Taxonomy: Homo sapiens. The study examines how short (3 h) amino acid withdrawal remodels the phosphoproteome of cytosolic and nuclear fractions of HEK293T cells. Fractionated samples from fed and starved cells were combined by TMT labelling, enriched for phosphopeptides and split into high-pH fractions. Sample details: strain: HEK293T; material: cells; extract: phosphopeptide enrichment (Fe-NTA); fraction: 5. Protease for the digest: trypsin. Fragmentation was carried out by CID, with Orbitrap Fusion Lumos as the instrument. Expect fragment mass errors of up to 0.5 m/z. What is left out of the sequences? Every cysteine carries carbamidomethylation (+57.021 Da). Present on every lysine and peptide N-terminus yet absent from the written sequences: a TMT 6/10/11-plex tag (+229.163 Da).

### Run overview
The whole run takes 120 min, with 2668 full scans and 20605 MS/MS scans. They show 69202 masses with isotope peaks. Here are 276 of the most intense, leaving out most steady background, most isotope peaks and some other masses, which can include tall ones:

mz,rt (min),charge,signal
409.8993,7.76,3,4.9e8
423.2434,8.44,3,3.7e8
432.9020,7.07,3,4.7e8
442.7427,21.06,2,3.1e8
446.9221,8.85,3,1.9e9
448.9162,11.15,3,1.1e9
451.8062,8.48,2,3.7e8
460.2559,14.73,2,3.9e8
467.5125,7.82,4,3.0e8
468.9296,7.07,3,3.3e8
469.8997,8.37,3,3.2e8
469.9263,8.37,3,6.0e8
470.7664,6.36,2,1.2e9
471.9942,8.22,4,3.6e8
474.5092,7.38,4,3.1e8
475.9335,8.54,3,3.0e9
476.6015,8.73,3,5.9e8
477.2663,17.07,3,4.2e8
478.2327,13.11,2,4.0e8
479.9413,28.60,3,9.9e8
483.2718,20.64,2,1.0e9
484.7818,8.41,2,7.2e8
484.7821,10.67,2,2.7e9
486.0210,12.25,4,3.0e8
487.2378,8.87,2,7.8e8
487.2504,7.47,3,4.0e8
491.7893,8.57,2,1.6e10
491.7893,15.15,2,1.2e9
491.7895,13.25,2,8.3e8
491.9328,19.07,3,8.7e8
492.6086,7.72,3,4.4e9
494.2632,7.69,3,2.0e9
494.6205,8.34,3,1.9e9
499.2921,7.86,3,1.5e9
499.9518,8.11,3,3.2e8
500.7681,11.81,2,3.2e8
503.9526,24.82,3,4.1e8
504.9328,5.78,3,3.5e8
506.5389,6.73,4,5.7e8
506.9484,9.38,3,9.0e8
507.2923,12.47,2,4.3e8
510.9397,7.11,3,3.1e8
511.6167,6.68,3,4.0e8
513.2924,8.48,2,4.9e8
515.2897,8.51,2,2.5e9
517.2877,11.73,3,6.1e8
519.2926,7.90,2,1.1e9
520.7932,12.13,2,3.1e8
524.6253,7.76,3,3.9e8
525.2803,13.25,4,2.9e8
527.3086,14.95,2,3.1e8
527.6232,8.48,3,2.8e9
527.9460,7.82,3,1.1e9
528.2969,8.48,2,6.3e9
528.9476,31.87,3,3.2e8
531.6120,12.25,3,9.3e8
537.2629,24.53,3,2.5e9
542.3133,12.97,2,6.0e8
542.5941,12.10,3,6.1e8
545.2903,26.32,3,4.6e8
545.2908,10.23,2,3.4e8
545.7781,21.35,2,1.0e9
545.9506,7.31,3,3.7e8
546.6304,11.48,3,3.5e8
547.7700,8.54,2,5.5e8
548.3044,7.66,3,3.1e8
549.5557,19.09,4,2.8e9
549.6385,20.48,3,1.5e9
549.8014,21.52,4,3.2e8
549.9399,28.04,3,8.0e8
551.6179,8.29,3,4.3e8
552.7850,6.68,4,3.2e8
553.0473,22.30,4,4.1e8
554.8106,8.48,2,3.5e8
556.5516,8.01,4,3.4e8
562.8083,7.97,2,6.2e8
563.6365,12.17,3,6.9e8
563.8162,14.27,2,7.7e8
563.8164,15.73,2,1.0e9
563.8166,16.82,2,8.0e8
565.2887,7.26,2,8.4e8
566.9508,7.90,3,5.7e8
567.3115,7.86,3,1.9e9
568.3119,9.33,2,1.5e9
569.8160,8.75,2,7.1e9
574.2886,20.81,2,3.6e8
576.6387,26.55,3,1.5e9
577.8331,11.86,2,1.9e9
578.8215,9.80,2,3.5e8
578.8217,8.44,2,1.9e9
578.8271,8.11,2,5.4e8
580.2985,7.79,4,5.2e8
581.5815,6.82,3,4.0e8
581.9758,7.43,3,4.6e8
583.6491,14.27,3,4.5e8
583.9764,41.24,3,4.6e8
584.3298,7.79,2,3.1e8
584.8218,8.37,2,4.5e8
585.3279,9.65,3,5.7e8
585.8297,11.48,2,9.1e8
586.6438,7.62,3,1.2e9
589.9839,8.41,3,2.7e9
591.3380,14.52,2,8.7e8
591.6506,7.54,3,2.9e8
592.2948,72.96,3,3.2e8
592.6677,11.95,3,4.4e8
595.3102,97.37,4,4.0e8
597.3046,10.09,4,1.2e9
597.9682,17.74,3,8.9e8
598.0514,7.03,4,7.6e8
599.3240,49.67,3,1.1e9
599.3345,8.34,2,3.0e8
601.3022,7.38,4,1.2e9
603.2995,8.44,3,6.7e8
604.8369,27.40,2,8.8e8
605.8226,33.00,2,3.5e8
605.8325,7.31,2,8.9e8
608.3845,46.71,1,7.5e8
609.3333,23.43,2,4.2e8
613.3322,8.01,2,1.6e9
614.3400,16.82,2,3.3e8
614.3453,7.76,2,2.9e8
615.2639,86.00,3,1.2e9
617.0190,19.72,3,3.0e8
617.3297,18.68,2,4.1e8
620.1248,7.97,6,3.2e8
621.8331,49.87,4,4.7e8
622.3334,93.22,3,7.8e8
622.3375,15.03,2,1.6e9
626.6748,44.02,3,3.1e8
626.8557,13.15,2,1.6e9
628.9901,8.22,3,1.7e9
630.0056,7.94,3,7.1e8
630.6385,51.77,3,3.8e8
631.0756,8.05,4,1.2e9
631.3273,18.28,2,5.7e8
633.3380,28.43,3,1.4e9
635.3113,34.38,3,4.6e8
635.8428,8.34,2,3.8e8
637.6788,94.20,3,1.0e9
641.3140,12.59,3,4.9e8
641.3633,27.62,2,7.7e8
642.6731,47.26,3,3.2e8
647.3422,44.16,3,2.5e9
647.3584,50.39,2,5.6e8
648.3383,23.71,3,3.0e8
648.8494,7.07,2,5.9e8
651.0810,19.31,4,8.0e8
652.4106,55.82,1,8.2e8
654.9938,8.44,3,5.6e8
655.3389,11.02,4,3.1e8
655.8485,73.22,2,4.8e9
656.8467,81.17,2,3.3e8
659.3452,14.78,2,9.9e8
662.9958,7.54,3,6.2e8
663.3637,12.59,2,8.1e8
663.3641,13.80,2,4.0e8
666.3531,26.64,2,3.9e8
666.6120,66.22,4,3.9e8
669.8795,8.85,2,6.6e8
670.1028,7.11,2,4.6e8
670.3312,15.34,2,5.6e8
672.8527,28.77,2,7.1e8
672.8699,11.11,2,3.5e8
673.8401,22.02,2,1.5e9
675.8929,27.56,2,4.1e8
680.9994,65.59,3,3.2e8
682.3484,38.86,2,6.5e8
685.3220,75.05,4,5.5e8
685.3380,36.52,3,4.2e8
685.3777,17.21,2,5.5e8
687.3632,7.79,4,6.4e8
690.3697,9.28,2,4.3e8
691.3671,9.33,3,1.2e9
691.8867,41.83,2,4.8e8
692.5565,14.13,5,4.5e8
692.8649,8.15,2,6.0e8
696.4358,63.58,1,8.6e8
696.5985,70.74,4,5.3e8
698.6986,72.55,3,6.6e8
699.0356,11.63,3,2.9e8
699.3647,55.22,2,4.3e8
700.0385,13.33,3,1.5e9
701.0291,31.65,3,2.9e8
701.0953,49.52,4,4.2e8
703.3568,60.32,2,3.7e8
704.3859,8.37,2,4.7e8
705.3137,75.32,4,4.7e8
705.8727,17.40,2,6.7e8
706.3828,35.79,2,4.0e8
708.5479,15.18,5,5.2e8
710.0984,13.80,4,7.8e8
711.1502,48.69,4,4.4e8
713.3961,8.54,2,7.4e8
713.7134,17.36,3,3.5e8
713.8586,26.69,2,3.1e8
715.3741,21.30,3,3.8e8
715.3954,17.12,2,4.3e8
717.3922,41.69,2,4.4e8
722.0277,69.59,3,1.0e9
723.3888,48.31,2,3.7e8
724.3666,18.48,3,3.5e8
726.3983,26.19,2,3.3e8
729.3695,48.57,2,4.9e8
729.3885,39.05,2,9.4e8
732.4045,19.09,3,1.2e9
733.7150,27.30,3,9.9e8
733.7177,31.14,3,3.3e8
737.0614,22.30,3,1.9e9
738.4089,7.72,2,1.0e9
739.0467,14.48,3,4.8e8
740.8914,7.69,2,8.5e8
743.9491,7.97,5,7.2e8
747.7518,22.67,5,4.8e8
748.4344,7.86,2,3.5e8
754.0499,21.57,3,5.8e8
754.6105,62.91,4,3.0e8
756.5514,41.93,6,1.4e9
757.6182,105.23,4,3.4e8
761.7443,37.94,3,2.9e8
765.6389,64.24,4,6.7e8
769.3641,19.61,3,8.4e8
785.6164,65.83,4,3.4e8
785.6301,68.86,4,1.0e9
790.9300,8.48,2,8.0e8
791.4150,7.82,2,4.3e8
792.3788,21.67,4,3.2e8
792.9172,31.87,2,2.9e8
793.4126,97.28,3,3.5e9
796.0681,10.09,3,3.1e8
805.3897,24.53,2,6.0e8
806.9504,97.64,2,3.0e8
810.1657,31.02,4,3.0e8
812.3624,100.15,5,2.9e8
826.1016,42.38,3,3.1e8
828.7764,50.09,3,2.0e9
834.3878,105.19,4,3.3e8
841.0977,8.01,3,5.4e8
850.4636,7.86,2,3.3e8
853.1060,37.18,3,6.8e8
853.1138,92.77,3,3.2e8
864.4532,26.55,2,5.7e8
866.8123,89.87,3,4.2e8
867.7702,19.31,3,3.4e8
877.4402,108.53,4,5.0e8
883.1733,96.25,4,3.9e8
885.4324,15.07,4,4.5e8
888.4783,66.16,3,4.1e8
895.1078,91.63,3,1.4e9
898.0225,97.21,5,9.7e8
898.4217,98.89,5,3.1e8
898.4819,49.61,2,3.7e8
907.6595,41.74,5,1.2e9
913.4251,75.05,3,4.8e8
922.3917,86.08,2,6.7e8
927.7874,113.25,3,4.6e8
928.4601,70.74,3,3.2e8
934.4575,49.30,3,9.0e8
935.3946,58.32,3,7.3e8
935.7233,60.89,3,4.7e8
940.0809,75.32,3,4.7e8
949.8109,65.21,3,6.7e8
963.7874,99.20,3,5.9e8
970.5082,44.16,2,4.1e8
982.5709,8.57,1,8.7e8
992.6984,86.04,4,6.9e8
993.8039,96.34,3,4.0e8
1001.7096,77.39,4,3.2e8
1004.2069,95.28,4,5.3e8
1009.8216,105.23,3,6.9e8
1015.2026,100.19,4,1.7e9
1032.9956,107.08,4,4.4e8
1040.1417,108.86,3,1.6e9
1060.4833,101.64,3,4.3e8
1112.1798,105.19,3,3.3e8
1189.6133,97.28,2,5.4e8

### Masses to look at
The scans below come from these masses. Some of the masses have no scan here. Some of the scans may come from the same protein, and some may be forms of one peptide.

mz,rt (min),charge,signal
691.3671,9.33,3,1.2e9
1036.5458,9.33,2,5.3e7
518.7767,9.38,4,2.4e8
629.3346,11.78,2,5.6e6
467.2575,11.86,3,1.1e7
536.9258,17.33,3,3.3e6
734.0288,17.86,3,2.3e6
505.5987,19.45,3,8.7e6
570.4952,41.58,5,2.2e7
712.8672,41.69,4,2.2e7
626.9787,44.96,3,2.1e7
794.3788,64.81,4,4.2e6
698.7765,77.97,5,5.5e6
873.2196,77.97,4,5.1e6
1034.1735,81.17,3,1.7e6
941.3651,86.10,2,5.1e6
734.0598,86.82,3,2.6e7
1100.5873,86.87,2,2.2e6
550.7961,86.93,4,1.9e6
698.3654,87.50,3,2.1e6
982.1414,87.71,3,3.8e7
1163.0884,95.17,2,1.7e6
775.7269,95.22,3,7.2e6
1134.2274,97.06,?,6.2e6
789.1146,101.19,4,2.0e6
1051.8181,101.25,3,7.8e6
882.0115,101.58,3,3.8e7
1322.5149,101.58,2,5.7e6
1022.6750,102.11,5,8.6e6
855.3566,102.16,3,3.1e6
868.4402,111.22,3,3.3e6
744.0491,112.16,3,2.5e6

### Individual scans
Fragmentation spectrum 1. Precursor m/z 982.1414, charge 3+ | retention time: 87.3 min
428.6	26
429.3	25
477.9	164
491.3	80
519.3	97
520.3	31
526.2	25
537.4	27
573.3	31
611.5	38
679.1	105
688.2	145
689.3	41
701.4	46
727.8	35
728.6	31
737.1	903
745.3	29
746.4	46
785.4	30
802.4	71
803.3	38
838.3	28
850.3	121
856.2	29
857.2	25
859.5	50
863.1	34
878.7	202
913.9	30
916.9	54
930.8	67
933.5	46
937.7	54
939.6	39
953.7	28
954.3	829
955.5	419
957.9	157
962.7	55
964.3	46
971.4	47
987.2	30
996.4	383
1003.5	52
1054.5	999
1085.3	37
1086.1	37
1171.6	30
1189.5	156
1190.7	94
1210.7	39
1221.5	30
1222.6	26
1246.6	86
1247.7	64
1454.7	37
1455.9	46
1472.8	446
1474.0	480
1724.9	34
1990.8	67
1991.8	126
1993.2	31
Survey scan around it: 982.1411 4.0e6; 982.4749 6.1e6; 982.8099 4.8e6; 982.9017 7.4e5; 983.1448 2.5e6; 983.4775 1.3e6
Best match: ETIQGTGSWGPEPPGPGIPPAYSS(+79.97)PR (low); or ETIQGTGSWGPEPPGPGIPPAY(+79.97)SSPR (very low); or ETIQGTGSWGPEPPGPGIPPAYS(+79.97)SPR (very low)
The fragments leave the site open.
Source protein: Sentrin-specific protease 3 (SENP3, Q9H4L4)
Fragment matches, assuming the first: {"y4": 526.2, "y8": 954.3, "y8^2": 477.9, "y11": 1221.5, "y11^2": 611.5, "y14^2": 737.1, "y16^2": 850.3, "y17^2": 878.7, "y18^2": 971.4, "b3": 573.3, "b4": 701.4, "b6": 859.5, "b8": 1003.5, "b9": 1189.5, "b10": 1246.6, "b13^2": 785.4, "b17^2": 939.6, "b18": 1990.8, "b18^2": 996.4, "y8-H3PO4": 856.2, "y8-H3PO4^2": 428.6, "y13-H2O^2": 679.1, "b9-H2O": 1171.6, "y13^2 or y14-H3PO4^2": 688.2, "y14 or b12": 1472.8, "y8 13C": 955.5, "b9 13C": 1190.7, "y11 13C": 1222.6, "b10 13C": 1247.7}

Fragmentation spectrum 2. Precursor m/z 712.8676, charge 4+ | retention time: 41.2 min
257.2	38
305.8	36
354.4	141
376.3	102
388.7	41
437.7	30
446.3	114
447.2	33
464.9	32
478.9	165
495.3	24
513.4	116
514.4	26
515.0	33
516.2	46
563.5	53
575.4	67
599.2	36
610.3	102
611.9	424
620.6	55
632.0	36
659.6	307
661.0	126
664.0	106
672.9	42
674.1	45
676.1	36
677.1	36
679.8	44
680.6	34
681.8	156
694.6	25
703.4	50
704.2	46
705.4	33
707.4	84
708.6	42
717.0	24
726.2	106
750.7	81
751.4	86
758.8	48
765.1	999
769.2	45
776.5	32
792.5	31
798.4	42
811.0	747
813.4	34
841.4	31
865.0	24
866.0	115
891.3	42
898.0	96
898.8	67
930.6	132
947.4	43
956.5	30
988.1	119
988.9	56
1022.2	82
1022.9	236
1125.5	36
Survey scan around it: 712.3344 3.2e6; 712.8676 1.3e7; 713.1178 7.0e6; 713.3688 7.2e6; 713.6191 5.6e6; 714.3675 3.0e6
Best match: SEEGAPRPPPAPLPPHDS(+79.97)PPHK (very high)
Source protein: Myb-related transcription factor, partner of profilin (MYPOP, Q86VE0)
Fragment matches: {"y1": 376.3, "y2": 513.4, "y2^2": 257.2, "y3": 610.3, "y3^2": 305.8, "y4": 707.4, "y4^2": 354.4, "y5^2": 437.7, "y9^2": 661.0, "b2": 446.3, "b3": 575.4, "b5": 703.4, "b7": 956.5, "b7^2": 478.9, "b13^2": 765.1, "b14^2": 813.4, "b16^2": 930.6, "b17^2": 988.1, "y5-H3PO4": 776.5, "y7-H3PO4^2": 515.0, "y8-H3PO4^2": 563.5, "y9-H3PO4^2": 611.9, "y11-H3PO4^2": 717.0, "b18-H3PO4^2": 1022.9, "y15-H3PO4^2 or y14^2": 898.0, "b2 13C": 447.2, "y2 13C": 514.4}

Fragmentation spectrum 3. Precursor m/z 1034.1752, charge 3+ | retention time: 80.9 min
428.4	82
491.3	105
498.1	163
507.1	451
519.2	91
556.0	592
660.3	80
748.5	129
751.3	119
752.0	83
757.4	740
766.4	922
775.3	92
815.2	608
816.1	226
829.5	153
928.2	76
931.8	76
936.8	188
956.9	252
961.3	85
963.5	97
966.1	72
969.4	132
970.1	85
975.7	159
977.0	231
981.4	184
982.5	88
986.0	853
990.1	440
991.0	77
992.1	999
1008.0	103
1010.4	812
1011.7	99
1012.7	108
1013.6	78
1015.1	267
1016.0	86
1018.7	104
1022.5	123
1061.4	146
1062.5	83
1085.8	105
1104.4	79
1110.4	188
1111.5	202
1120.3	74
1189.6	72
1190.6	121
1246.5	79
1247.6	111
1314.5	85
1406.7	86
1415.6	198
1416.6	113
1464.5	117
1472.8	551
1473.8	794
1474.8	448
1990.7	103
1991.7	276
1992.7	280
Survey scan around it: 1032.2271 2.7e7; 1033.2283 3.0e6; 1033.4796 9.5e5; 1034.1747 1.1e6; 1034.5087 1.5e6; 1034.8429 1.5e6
Best match: ETIQGTGSWGPEPPGPGIPPAY(+79.97)SSPRR (low); or ETIQGTGSWGPEPPGPGIPPAYSS(+79.97)PRR (very low); or ETIQGTGSWGPEPPGPGIPPAYS(+79.97)SPRR (very low)
The fragments leave the site open.
Source protein: Sentrin-specific protease 3 (SENP3, Q9H4L4)
Fragment matches, assuming the first: {"y3": 428.4, "y8^2": 507.1, "y9": 1110.4, "y9^2": 556.0, "y14^2": 766.4, "y15^2": 815.2, "y17^2": 928.2, "y18^2": 956.9, "b9": 1189.6, "b10": 1246.5, "b12": 1472.8, "y14-H2O^2": 757.4}

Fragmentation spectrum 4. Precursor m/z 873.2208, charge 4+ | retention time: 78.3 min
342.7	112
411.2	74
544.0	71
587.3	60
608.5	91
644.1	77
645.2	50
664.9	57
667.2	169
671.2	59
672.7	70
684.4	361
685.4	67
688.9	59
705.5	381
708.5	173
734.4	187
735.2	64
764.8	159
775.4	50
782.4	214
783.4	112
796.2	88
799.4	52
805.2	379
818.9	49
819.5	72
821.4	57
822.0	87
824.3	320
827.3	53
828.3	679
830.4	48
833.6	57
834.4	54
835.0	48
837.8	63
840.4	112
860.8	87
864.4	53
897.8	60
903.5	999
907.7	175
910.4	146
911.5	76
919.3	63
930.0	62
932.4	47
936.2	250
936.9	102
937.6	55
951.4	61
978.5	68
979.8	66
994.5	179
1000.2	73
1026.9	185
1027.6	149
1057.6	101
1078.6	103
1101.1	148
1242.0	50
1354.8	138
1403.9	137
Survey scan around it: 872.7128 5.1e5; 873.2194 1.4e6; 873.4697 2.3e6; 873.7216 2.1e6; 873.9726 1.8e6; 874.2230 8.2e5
Best match: GKEELAEAEIIKDSPDS(+79.97)PEPPNK (high); or GKEELAEAEIIKDS(+79.97)PDSPEPPNK (very low)
The fragments leave the site open.
Source protein: Integrator complex subunit 13 (INTS13, Q9NVM9)
Fragment matches, assuming the first: {"y3": 587.3, "y4": 684.4, "y4^2": 342.7, "y6": 910.4, "y10^2": 688.9, "b6^2": 544.0, "b7^2": 608.5, "b9^2": 708.5, "b10^2": 764.8, "b11^2": 821.4, "b12^2": 1000.2, "b12^3": 667.2, "b13^2": 1057.6, "b13^3": 705.5, "b14^2": 1101.1, "b16^3": 805.2, "b19^2": 1403.9, "y13-H3PO4^2": 932.4, "b17-H3PO4^2": 1242.0, "b17-H3PO4^3": 828.3, "b19-H3PO4^2": 1354.8, "b19-H3PO4^3": 903.5, "b17^3 or b18-H3PO4^3": 860.8, "b19^3 or b20-H3PO4^3": 936.2, "y4 13C": 685.4, "y6 13C": 911.5}

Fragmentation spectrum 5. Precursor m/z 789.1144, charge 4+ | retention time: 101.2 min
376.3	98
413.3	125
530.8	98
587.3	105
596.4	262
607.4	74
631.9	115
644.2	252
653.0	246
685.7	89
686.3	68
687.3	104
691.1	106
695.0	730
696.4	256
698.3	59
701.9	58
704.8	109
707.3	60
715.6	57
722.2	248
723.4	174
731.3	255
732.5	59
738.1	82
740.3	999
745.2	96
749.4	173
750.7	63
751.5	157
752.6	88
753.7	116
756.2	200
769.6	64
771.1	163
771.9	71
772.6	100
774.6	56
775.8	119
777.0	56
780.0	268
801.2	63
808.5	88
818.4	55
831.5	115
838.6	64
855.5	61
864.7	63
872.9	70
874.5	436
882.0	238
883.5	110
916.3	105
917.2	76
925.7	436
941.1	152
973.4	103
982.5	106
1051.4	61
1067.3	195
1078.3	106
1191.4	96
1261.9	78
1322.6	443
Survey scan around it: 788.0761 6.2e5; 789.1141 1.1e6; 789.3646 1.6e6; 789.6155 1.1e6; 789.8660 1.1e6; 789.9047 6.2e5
Best match: S(+79.97)PLDPDSGLLSCTLPNGFGGQSGPEGER (high)
Source protein: Sentrin-specific protease 3 (SENP3, Q9H4L4)
Fragment matches: {"y5": 587.3, "y6": 644.2, "y7": 731.3, "y9": 916.3, "y10": 973.4, "y14^2": 695.0, "y15^2": 751.5, "y17^2": 882.0, "y18^2": 925.7, "y21^2": 1067.3, "b3": 607.4, "b4": 722.2, "b8": 1078.3, "b9": 1191.4, "y17-H2O^2": 872.9, "b14-H2O^2": 874.5, "y9 13C": 917.2}

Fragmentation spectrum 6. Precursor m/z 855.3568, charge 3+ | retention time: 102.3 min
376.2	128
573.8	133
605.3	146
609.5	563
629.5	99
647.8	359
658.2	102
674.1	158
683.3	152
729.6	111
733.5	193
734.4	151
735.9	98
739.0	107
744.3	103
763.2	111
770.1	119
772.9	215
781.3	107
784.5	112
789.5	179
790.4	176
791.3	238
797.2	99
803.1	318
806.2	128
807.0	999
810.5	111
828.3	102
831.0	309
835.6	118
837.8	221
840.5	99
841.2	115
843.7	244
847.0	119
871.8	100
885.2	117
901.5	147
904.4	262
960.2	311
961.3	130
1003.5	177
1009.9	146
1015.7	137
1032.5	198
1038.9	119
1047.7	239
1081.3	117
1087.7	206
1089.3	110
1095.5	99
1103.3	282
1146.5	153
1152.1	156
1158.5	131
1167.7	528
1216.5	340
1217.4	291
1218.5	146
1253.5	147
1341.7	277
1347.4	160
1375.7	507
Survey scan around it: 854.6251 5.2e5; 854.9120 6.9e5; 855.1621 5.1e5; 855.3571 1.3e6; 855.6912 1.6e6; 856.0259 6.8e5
Best match: FVEWLQNAEEESES(+79.97)EGEEN (moderate); or FVEWLQNAEEES(+79.97)ESEGEEN (very low)
The fragments leave the site open.
Source protein: eIF5-mimic protein 1 (BZW2, Q9Y6E2)
Fragment matches, assuming the first: {"y6": 744.3, "y8": 960.2, "y9": 1089.3, "y11": 1347.4, "b3": 605.3, "b4": 791.3, "b5": 904.4, "b6": 1032.5, "b7": 1146.5, "b8^2": 609.5, "b11^2": 803.1, "b16^2": 1087.7, "b17^2": 1152.1, "b18^2": 1216.5, "b15-H3PO4^2": 1009.9, "b18-H3PO4^2": 1167.7, "y8 13C": 961.3}

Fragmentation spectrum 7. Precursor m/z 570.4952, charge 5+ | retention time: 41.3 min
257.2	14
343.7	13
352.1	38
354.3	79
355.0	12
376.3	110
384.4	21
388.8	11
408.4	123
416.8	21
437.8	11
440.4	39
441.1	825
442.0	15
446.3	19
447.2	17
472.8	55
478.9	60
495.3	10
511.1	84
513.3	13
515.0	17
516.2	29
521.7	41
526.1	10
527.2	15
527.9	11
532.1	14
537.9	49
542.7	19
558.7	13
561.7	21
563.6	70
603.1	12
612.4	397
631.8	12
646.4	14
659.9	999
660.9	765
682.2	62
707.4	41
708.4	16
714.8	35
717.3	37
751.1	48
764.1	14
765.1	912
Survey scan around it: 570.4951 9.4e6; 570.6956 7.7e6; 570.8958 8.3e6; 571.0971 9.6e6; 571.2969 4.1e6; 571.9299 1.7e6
Same neutral mass as scan 2, in a different charge state and at about the same time. Shared peaks include scan 2's b7^2, b13^2, y1, y4 and y4^2.
Best match: SEEGAPRPPPAPLPPHDS(+79.97)PPHK (very high)
Source protein: Myb-related transcription factor, partner of profilin (MYPOP, Q86VE0)
Fragment matches: {"y1": 376.3, "y4": 707.4, "y4^2": 354.3, "y11^3": 511.1, "b7^2": 478.9, "b11^2": 659.9, "b13^2": 765.1, "y4 13C": 708.4}

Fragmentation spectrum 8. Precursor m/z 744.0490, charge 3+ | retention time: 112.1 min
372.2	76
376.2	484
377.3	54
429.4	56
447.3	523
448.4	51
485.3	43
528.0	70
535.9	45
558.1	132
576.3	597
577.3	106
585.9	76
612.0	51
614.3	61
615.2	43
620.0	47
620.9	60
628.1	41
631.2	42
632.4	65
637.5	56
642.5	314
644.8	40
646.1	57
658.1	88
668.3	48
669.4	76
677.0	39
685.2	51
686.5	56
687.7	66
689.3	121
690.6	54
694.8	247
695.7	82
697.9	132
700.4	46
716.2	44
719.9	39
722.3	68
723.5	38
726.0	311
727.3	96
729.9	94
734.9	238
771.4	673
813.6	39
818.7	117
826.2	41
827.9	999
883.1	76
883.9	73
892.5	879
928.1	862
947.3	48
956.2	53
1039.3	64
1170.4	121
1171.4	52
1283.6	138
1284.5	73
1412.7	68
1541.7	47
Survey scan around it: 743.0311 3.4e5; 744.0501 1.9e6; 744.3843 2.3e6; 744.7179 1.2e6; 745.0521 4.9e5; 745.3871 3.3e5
Best match: MTST(+79.97)PETLLEEIEAK (low); or MTS(+79.97)TPETLLEEIEAK (very low); or MT(+79.97)STPETLLEEIEAK (very low)
The fragments leave the site open.
Source protein: Regulator of nonsense transcripts 3B (UPF3B, Q9BZI7)
Fragment matches, assuming the first: {"y1": 376.2, "y2": 447.3, "y3": 576.3, "y4": 689.3, "b6": 956.2, "b8": 1170.4, "b8^2": 585.9, "b9": 1283.6, "b9^2": 642.5, "b10": 1412.7, "b11": 1541.7, "b11^2": 771.4, "b12^2": 827.9, "b13^2": 892.5, "b14^2": 928.1, "y3-H2O": 558.1, "b4-H3PO4": 632.4, "b10-H3PO4^2": 658.1, "b10-H2O^2": 697.9, "b11-H3PO4^2": 722.3, "b12-H2O^2 or y5": 818.7, "y1 13C": 377.3, "y2 13C": 448.4, "y3 13C": 577.3, "b8 13C": 1171.4, "b9 13C": 1284.5}

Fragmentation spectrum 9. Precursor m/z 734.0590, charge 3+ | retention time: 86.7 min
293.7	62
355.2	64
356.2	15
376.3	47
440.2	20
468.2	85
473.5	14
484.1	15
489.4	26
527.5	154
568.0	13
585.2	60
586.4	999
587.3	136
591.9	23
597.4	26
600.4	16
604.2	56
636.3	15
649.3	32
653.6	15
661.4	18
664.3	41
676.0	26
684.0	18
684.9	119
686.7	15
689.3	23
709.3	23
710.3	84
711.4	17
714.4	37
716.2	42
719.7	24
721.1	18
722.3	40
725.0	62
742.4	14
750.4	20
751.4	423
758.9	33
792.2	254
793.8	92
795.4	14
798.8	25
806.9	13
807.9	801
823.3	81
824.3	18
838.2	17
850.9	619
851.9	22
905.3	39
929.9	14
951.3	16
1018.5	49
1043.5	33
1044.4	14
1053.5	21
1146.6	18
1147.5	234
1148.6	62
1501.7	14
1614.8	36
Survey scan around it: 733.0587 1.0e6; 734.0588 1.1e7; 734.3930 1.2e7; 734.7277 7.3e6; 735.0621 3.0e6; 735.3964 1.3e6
Best match: S(+79.97)PGLGAPEEPQEIPLK (very high)
Source protein: Sal-like protein 3 (SALL3, Q9BXA9)
Fragment matches: {"y1": 376.3, "y2": 489.4, "y3": 586.4, "y3^2": 293.7, "y7": 1053.5, "y7^2": 527.5, "y8^2": 591.9, "b4": 664.3, "b6": 792.2, "b8": 1018.5, "b9": 1147.5, "b12": 1501.7, "b12^2": 751.4, "b13": 1614.8, "b13^2": 807.9, "b10-H3PO4": 1146.6, "b13-H3PO4^2": 758.9, "b13-H2O^2": 798.8, "y3 13C": 587.3, "b9 13C": 1148.6}

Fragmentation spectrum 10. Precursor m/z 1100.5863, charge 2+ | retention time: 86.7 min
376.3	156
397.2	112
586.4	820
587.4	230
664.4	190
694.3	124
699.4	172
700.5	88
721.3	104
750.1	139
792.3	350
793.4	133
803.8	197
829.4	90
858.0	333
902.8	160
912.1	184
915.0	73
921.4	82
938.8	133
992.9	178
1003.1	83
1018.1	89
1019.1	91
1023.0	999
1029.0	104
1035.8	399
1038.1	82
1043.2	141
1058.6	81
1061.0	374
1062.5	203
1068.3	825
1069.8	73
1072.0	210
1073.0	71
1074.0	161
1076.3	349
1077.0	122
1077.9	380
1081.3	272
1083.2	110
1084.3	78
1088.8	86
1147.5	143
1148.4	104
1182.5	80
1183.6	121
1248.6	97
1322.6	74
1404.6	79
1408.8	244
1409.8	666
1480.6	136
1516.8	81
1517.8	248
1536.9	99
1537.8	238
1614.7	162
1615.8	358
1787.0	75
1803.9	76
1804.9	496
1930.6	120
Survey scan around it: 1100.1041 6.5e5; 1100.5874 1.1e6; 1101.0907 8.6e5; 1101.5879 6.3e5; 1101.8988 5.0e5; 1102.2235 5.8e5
Same neutral mass as scan 9, at another charge and at about the same time. Recurring here: scan 9's b4, b6, b9, b13, y1 and y3.
Best match: S(+79.97)PGLGAPEEPQEIPLK (very high)
Source protein: Sal-like protein 3 (SALL3, Q9BXA9)
Fragment matches: {"y1": 376.3, "y3": 586.4, "y4": 699.4, "y10": 1408.8, "y12": 1536.9, "y15": 1803.9, "y15^2": 902.8, "b1": 397.2, "b4": 664.4, "b5": 721.3, "b6": 792.3, "b9": 1147.5, "b13": 1614.7, "y15-NH3": 1787.0, "b6-H3PO4": 694.3, "b13-H3PO4": 1516.8, "y3 13C": 587.4, "y4 13C": 700.5, "b6 13C": 793.4, "b9 13C": 1148.4}

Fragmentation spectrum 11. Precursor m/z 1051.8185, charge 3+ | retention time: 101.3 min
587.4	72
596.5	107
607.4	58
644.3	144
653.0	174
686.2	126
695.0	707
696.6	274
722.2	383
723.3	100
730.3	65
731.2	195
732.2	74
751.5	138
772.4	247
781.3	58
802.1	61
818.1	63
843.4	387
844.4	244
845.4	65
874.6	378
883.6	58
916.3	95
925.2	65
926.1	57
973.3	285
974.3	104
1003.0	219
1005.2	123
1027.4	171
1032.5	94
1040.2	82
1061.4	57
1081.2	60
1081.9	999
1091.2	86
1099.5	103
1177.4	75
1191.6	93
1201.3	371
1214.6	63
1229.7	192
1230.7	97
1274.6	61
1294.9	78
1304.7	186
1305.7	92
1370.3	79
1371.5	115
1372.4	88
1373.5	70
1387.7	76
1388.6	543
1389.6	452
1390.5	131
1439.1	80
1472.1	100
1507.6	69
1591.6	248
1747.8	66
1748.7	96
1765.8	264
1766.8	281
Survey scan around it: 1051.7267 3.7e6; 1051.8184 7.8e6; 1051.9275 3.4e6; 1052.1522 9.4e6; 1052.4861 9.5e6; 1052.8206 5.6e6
The same neutral mass as scan 5, at another charge and at about the same time. Shared peaks include that scan's b4, b9, y6, y7, y9, y14^2, y15^2 and y18^2.
Best match: S(+79.97)PLDPDSGLLSCTLPNGFGGQSGPEGER (high)
Source protein: Sentrin-specific protease 3 (SENP3, Q9H4L4)
Fragment matches: {"y6": 644.3, "y7": 731.2, "y9": 916.3, "y12": 1177.4, "y14": 1388.6, "y14^2": 695.0, "y15^2": 751.5, "y16^2": 802.1, "y18^2": 925.2, "b3": 607.4, "b4": 722.2, "b9": 1191.6, "b9^2": 596.5, "b10": 1304.7, "b10^2": 653.0, "b14": 1765.8, "b18^2": 1091.2, "y14-NH3": 1371.5, "y27-H2O^2": 1370.3, "b8-NH3": 1061.4, "b14-H2O": 1747.8, "b14-H2O^2": 874.6, "b18-H2O^2": 1081.9, "y14-NH3^2 or y14-H2O^2": 686.2, "b4 13C": 723.3, "y7 13C": 732.2, "b10 13C": 1305.7, "y14-NH3 13C": 1372.4, "y14 13C": 1389.6, "b14 13C": 1766.8}

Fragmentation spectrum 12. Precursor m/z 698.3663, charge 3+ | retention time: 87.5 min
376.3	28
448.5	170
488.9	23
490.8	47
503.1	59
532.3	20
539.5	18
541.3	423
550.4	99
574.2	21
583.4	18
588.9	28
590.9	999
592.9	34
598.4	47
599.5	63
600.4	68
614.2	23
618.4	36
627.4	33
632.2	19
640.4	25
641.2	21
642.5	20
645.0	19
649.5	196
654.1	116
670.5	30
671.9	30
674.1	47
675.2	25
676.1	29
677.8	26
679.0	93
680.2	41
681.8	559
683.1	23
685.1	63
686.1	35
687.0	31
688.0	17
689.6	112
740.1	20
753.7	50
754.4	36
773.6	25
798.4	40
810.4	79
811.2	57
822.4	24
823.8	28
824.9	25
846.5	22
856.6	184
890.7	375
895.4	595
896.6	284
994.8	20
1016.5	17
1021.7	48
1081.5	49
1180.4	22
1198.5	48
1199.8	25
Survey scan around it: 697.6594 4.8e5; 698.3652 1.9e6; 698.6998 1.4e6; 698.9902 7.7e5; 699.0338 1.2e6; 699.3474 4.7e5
Best match: SDSQAS(+79.97)LTVPLSPQVVR (moderate); or SDSQASLT(+79.97)VPLSPQVVR (very low)
The fragments leave the site open.
Source protein: Guanine nucleotide exchange protein SMCR8 (SMCR8, Q8TEV9)
Fragment matches, assuming the first: {"y5": 598.4, "y7": 798.4, "y8": 895.4, "y8^2": 448.5, "b8^2": 550.4, "b9": 1198.5, "b8-H2O^2": 541.3, "b9-H2O^2": 590.9, "y8 13C": 896.6}

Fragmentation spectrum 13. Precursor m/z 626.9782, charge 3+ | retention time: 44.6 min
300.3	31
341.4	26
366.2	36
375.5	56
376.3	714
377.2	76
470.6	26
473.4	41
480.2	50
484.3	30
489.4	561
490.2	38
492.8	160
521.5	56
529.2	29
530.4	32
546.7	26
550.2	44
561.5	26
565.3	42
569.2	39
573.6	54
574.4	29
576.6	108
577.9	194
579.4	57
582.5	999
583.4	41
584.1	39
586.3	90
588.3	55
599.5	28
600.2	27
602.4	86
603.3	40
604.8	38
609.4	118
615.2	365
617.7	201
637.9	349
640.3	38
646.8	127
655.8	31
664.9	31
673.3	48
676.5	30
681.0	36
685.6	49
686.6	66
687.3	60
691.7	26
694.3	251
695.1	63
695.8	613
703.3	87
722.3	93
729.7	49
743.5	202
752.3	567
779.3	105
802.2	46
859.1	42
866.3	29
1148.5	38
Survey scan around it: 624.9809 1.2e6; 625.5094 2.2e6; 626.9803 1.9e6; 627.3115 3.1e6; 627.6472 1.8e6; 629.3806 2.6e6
Best match: SYLEGSS(+79.97)DNQLK (low); or SYLEGS(+79.97)SDNQLK (very low)
The fragments leave the site open.
Source protein: Probable ATP-dependent RNA helicase DDX20 (DDX20, Q9UHI6)
Fragment matches, assuming the first: {"y1": 376.3, "y2": 489.4, "y8^2": 579.4, "b2": 480.2, "b4": 722.3, "b5": 779.3, "b6": 866.3, "b8": 1148.5, "b10^2": 695.8, "b11^2": 752.3, "y3-H2O": 599.5, "y8-H3PO4^2": 530.4, "b10-H3PO4^2": 646.8, "b11-H3PO4^2": 703.3, "b11-H2O^2": 743.5, "a3": 565.3, "a4": 694.3, "y1 13C": 377.2, "y2 13C": 490.2}

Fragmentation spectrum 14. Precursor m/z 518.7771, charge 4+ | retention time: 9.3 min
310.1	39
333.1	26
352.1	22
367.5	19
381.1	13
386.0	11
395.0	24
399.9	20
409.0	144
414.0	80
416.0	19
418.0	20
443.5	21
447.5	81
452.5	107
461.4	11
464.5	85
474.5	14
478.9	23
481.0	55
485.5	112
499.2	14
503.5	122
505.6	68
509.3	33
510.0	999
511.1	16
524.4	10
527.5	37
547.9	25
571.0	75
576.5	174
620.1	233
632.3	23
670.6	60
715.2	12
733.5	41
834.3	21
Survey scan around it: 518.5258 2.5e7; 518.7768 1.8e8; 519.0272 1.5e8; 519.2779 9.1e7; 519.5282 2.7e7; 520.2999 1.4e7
Best match: ASEDTTSGS(+79.97)PPKK (high)
Source protein: Apoptosis inhibitor 5 (API5, Q9BZZ5)
Fragment matches: {"y4^2": 464.5, "y5^2": 547.9, "y6^2": 576.5, "y7^2": 620.1, "y8^3": 447.5, "b4": 632.3, "b6^2": 418.0, "y6-H3PO4^2": 527.5, "y7-H3PO4^2": 571.0, "b6-H2O^2": 409.0, "b7-H2O^2": 452.5}

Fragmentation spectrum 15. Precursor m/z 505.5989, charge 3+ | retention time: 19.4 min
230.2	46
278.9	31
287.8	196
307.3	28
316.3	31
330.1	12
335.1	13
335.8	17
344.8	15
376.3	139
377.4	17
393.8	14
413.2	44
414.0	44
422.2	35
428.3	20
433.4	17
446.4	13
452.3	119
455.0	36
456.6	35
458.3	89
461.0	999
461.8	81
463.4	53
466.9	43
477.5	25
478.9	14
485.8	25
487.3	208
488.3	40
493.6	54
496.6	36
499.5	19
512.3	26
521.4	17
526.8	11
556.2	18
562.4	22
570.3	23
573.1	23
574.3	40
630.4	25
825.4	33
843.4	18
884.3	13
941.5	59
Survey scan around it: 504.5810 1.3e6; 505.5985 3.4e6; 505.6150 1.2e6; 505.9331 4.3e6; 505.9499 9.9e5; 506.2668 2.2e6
Best match: ELTSS(+79.97)GGPTK (low); or ELTS(+79.97)SGGPTK (very low)
The fragments leave the site open.
Source protein: Nucleoporin SEH1 (SEH1L, Q96EE3)
Fragment matches, assuming the first: {"y1": 376.3, "y2": 477.5, "y3": 574.3, "y3^2": 287.8, "y4^2": 316.3, "y6^2": 428.3, "b7": 941.5, "b7-H3PO4": 843.4, "b7-H3PO4^2": 422.2, "y1 13C": 377.4}

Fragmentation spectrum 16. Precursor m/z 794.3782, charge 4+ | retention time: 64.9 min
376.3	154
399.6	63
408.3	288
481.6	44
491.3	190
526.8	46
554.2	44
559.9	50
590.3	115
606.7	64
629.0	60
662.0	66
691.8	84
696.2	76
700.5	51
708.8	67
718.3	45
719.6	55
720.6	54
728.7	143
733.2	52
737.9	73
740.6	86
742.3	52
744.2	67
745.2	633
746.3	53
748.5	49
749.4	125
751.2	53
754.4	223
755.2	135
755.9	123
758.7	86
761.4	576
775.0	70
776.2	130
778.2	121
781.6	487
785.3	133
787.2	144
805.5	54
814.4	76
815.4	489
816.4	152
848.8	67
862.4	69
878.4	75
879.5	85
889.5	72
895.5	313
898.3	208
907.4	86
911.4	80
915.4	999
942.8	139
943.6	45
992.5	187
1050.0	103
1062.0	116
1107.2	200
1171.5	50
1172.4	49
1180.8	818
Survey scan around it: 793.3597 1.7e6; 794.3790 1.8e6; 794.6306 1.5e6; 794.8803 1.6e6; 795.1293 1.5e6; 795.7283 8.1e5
Best match: SSAEDRS(+79.97)PENTGSSVAVDNFPQVDK (moderate); or SS(+79.97)AEDRSPENTGSSVAVDNFPQVDK (very low)
The fragments leave the site open.
Source protein: Coiled-coil domain-containing protein 186 (CCDC186, Q7Z3E2)
Fragment matches, assuming the first: {"y1": 376.3, "y2": 491.3, "y3": 590.3, "y5": 815.4, "y5^2": 408.3, "b10^2": 691.8, "b13^2": 814.4, "b15^2": 907.4, "b16^2": 942.8, "b17^2": 992.5, "b18^2": 1050.0, "b19^2": 1107.2, "b20^2": 1180.8, "y4-H2O": 700.5, "y5 13C": 816.4}

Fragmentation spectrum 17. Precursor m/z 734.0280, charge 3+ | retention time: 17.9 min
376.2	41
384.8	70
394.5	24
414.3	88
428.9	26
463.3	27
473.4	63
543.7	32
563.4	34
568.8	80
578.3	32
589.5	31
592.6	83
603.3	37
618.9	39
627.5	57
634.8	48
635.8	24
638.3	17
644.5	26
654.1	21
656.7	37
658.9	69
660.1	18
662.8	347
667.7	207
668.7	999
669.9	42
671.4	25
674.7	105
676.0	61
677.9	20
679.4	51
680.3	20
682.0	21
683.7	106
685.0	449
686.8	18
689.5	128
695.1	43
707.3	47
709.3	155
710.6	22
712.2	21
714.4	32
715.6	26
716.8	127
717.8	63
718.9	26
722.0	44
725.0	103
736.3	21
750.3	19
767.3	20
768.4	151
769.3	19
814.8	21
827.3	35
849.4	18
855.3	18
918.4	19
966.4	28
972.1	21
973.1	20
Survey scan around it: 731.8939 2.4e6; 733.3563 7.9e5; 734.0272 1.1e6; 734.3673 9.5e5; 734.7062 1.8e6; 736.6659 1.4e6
Best match: KAES(+79.97)TES(+79.97)IGSSEK (moderate); or KAEST(+79.97)ES(+79.97)IGSSEK (very low)
The fragments leave the site open.
Source protein: Regulator of nonsense transcripts 3B (UPF3B, Q9BZI7)
Fragment matches, assuming the first: {"y3": 592.6, "b7-H3PO4^2": 627.5, "b7-H2O^2": 667.7}

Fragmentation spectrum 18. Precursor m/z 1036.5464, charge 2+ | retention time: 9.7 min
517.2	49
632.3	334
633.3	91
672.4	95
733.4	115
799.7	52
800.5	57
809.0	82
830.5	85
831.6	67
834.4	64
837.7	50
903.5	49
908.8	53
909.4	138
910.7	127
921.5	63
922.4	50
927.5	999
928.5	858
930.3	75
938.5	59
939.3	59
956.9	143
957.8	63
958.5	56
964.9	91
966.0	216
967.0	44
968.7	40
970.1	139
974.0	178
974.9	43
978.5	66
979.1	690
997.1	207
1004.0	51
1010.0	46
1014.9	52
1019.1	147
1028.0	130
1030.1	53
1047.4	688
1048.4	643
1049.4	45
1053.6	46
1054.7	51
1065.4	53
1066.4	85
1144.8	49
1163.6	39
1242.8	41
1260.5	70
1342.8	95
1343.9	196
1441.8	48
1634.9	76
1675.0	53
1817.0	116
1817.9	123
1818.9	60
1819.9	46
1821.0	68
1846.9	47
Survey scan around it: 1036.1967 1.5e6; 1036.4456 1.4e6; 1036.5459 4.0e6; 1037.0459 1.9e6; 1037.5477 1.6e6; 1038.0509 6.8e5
Best match: ASEDTTSGS(+79.97)PPKK (very high)
Source protein: Apoptosis inhibitor 5 (API5, Q9BZZ5)
Fragment matches: {"y3": 830.5, "y4": 927.5, "b3": 517.2, "b4": 632.3, "b6": 834.4, "b7": 921.5, "b8": 978.5, "y4-H2O": 909.4, "y6-H3PO4": 1053.6, "y9-H3PO4": 1342.8, "y12-H3PO4^2": 837.7, "b7-H2O": 903.5, "b9-H3PO4": 1047.4, "y2 or b5": 733.4, "b4 13C": 633.3}

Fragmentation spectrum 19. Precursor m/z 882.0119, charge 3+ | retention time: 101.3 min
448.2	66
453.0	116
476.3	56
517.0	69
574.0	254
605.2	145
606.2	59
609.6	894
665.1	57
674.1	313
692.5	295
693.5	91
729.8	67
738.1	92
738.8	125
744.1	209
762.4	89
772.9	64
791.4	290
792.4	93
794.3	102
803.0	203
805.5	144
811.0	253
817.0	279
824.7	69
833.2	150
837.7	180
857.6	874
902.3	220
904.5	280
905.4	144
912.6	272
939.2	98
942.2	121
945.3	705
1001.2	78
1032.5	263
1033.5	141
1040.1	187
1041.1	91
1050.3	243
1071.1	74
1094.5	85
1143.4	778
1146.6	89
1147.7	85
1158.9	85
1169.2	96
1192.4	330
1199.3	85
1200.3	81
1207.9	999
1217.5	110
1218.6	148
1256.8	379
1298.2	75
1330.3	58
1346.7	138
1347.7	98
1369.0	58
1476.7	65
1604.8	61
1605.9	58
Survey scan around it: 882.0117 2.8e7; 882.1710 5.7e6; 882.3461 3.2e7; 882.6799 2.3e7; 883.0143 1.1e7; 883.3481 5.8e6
Best match: FVEWLQNAEEES(+79.97)ES(+79.97)EGEEN (high)
Source protein: eIF5-mimic protein 1 (BZW2, Q9Y6E2)
Fragment matches: {"y6": 744.1, "y8": 1040.1, "y9": 1169.2, "y10": 1298.2, "b2": 476.3, "b3": 605.2, "b4": 791.4, "b5": 904.5, "b6": 1032.5, "b7": 1146.6, "b8": 1217.5, "b8^2": 609.6, "b9": 1346.7, "b9^2": 674.1, "b10^2": 738.8, "b11": 1604.8, "b11^2": 803.0, "b17^2": 1192.4, "b18^2": 1256.8, "y8-H3PO4": 942.2, "y9-H3PO4": 1071.1, "b17-H3PO4^2": 1143.4, "b18-H3PO4^2": 1207.9, "b3 13C": 606.2, "b4 13C": 792.4, "b5 13C": 905.4, "b6 13C": 1033.5, "y8 13C": 1041.1, "b9 13C": 1347.7, "b11 13C": 1605.9}

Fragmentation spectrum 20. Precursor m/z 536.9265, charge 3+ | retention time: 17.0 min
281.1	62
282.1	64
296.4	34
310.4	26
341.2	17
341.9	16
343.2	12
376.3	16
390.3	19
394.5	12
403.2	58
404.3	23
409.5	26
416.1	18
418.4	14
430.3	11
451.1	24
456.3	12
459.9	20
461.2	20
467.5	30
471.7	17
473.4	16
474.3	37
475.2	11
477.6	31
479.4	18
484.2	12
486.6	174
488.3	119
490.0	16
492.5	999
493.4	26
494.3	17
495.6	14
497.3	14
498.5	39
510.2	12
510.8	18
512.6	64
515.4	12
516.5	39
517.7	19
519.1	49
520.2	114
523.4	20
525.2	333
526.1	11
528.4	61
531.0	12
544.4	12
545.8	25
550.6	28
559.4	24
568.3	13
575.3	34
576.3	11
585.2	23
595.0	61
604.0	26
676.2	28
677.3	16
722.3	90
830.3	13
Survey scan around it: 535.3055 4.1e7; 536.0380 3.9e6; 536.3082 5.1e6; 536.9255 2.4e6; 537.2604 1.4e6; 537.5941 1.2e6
Best match: GPSS(+79.97)PPTTTAPMR (low); or GPSSPPT(+79.97)TTAPMR (very low); or GPS(+79.97)SPPTTTAPMR (very low)
The fragments leave the site open.
Source protein: DNA helicase MCM9 (MCM9, Q9NXL9)
Fragment matches, assuming the first: {"y3": 403.2, "y4": 474.3, "y5": 575.3, "y6": 676.2, "y9^2": 486.6, "y4 13C": 475.2, "y5 13C": 576.3}

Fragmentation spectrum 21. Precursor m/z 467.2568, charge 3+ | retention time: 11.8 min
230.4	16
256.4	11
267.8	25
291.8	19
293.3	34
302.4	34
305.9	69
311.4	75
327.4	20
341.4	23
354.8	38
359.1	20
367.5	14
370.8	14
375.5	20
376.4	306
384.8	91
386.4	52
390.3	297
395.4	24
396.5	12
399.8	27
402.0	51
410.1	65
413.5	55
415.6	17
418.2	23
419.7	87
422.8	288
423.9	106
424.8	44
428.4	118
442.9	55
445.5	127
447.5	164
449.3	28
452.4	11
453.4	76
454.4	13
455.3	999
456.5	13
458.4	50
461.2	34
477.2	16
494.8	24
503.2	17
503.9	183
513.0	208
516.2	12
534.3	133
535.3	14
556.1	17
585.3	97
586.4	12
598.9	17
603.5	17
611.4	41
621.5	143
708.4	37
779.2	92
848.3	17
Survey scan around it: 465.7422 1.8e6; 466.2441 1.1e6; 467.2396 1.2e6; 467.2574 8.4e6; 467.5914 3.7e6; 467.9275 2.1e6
Best match: TVT(+79.97)PASSAK (moderate); or T(+79.97)VTPASSAK (very low)
The fragments leave the site open.
Source protein: Dihydropyrimidinase-related protein 2 (DPYSL2, Q16555)
Fragment matches, assuming the first: {"y1": 376.4, "y2": 447.5, "y3": 534.3, "y3^2": 267.8, "y4": 621.5, "y4^2": 311.4, "y6^2": 395.4, "b3": 611.4, "b4": 708.4, "b4^2": 354.8, "b5^2": 390.3, "b8^2": 513.0, "b4-H3PO4^2": 305.9, "b5-H3PO4^2": 341.4, "b6-H3PO4^2": 384.8, "b7-H3PO4^2": 428.4, "b8-H2O^2": 503.9, "y3 13C": 535.3}

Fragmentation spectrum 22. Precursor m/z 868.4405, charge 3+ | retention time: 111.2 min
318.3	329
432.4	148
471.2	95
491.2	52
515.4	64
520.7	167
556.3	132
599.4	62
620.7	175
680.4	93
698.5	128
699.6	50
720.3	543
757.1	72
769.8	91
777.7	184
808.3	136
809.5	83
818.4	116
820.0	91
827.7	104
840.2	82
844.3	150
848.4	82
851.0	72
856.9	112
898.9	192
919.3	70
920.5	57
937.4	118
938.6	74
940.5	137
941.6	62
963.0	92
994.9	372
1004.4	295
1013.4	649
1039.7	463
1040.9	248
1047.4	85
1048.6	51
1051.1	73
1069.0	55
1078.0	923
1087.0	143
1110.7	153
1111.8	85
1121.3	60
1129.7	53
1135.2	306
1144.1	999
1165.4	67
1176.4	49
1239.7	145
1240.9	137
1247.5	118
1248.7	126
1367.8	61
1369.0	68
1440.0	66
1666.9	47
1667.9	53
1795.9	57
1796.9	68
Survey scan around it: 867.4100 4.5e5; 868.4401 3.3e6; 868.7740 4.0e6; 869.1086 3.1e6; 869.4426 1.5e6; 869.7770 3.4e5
Best match: QQLVELVAEQADLEQTFNPSD (very high)
Source protein: Apoptosis inhibitor 5 (API5, Q9BZZ5)
Fragment matches: {"y3": 318.3, "y4": 432.4, "y6": 680.4, "y7": 808.3, "y8": 937.4, "y10": 1165.4, "b3": 599.4, "b4": 698.5, "b5": 827.7, "b6": 940.5, "b7": 1039.7, "b8": 1110.7, "b9": 1239.7, "b10": 1367.8, "b11^2": 720.3, "b12^2": 777.7, "b13": 1666.9, "b14": 1795.9, "b14^2": 898.9, "b15^2": 963.0, "b16^2": 1013.4, "b17^2": 1087.0, "b18^2": 1144.1, "y8-H2O": 919.3, "b17-H2O^2": 1078.0, "b4 13C": 699.6, "y8 13C": 938.6, "b6 13C": 941.6, "b8 13C": 1111.8, "b9 13C": 1240.9, "b13 13C": 1667.9, "b14 13C": 1796.9}

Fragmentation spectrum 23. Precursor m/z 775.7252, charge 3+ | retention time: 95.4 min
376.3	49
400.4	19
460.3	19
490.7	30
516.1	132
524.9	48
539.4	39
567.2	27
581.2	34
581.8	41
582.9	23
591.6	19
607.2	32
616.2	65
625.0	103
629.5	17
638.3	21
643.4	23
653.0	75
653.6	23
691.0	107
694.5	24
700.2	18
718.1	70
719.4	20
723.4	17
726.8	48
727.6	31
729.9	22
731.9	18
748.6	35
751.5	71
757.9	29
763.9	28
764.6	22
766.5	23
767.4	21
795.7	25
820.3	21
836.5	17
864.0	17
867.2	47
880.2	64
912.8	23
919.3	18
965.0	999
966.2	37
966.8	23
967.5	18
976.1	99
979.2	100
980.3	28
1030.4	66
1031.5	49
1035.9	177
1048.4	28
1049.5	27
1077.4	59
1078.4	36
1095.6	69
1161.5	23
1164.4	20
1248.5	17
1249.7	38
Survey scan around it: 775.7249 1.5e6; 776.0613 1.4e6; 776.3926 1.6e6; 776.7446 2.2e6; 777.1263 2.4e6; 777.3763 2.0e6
Best match: QALDYVELSPLTQAS(+79.97)PQR (very high)
Source protein: TRIO and F-actin-binding protein (TRIOBP, Q9H2D6)
Fragment matches: {"y4": 567.2, "y5": 638.3, "y9": 1077.4, "y9^2": 539.4, "b5": 820.3, "b7": 1048.4, "b8": 1161.5, "b9^2": 625.0, "b11^2": 729.9, "y9 13C": 1078.4}

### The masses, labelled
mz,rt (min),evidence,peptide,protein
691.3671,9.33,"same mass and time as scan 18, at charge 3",ASEDTTSGS(+79.97)PPKK,API5
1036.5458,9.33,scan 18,ASEDTTSGS(+79.97)PPKK,API5
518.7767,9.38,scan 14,ASEDTTSGS(+79.97)PPKK,API5
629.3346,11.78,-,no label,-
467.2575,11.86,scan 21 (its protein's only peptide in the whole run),TVT(+79.97)PASSAK (site uncertain),DPYSL2 (rests on one peptide)
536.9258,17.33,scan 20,GPSS(+79.97)PPTTTAPMR (site uncertain),MCM9
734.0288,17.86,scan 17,KAES(+79.97)TES(+79.97)IGSSEK (site uncertain),UPF3B
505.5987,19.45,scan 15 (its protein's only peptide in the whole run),ELTSS(+79.97)GGPTK (site uncertain),SEH1L (rests on one peptide)
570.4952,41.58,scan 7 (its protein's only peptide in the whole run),SEEGAPRPPPAPLPPHDS(+79.97)PPHK,MYPOP (rests on one peptide)
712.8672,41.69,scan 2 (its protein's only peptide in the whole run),SEEGAPRPPPAPLPPHDS(+79.97)PPHK,MYPOP (rests on one peptide)
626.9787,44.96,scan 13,SYLEGSS(+79.97)DNQLK (site uncertain),DDX20
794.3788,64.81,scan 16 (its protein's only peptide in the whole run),SSAEDRS(+79.97)PENTGSSVAVDNFPQVDK (site uncertain),CCDC186 (rests on one peptide)
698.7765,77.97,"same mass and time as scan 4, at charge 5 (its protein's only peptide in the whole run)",GKEELAEAEIIKDSPDS(+79.97)PEPPNK (site uncertain),INTS13 (rests on one peptide)
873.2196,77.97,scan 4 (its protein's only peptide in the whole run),GKEELAEAEIIKDSPDS(+79.97)PEPPNK (site uncertain),INTS13 (rests on one peptide)
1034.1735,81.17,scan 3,ETIQGTGSWGPEPPGPGIPPAY(+79.97)SSPRR (site uncertain),SENP3
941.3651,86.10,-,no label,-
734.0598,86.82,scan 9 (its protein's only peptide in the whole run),S(+79.97)PGLGAPEEPQEIPLK,SALL3 (rests on one peptide)
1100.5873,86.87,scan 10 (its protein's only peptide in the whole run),S(+79.97)PGLGAPEEPQEIPLK,SALL3 (rests on one peptide)
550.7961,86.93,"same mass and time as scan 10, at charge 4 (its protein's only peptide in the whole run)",S(+79.97)PGLGAPEEPQEIPLK,SALL3 (rests on one peptide)
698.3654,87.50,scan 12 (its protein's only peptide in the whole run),SDSQAS(+79.97)LTVPLSPQVVR (site uncertain),SMCR8 (rests on one peptide)
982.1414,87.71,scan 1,ETIQGTGSWGPEPPGPGIPPAYSS(+79.97)PR (site uncertain),SENP3
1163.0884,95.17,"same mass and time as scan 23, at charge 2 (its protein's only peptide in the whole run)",QALDYVELSPLTQAS(+79.97)PQR,TRIOBP (rests on one peptide)
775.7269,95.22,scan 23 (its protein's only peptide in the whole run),QALDYVELSPLTQAS(+79.97)PQR,TRIOBP (rests on one peptide)
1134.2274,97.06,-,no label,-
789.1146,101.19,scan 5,S(+79.97)PLDPDSGLLSCTLPNGFGGQSGPEGER,SENP3
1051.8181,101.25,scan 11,S(+79.97)PLDPDSGLLSCTLPNGFGGQSGPEGER,SENP3
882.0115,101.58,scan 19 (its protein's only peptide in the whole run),FVEWLQNAEEES(+79.97)ES(+79.97)EGEEN,BZW2 (rests on one peptide)
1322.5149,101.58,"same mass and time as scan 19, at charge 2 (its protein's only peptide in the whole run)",FVEWLQNAEEES(+79.97)ES(+79.97)EGEEN,BZW2 (rests on one peptide)
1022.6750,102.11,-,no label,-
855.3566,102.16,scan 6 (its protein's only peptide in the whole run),FVEWLQNAEEESES(+79.97)EGEEN (site uncertain),BZW2 (rests on one peptide)
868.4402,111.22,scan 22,QQLVELVAEQADLEQTFNPSD,API5
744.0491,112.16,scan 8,MTST(+79.97)PETLLEEIEAK (site uncertain),UPF3B

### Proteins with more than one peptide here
- Scans 1, 3, 5 and 11: 3 peptides of Sentrin-specific protease 3 (SENP3, Q9H4L4). These scans cover residues 3-29 and 232-259 of its 574 residues.
- Scans 8 and 17: 2 peptides of Regulator of nonsense transcripts 3B (UPF3B, Q9BZI7). These scans cover residues 174-188 and 406-418 of its 483 residues.
- Scans 14, 18 and 22: 2 peptides of Apoptosis inhibitor 5 (API5, Q9BZZ5). These scans cover residues 211-231 and 456-468 of its 524 residues.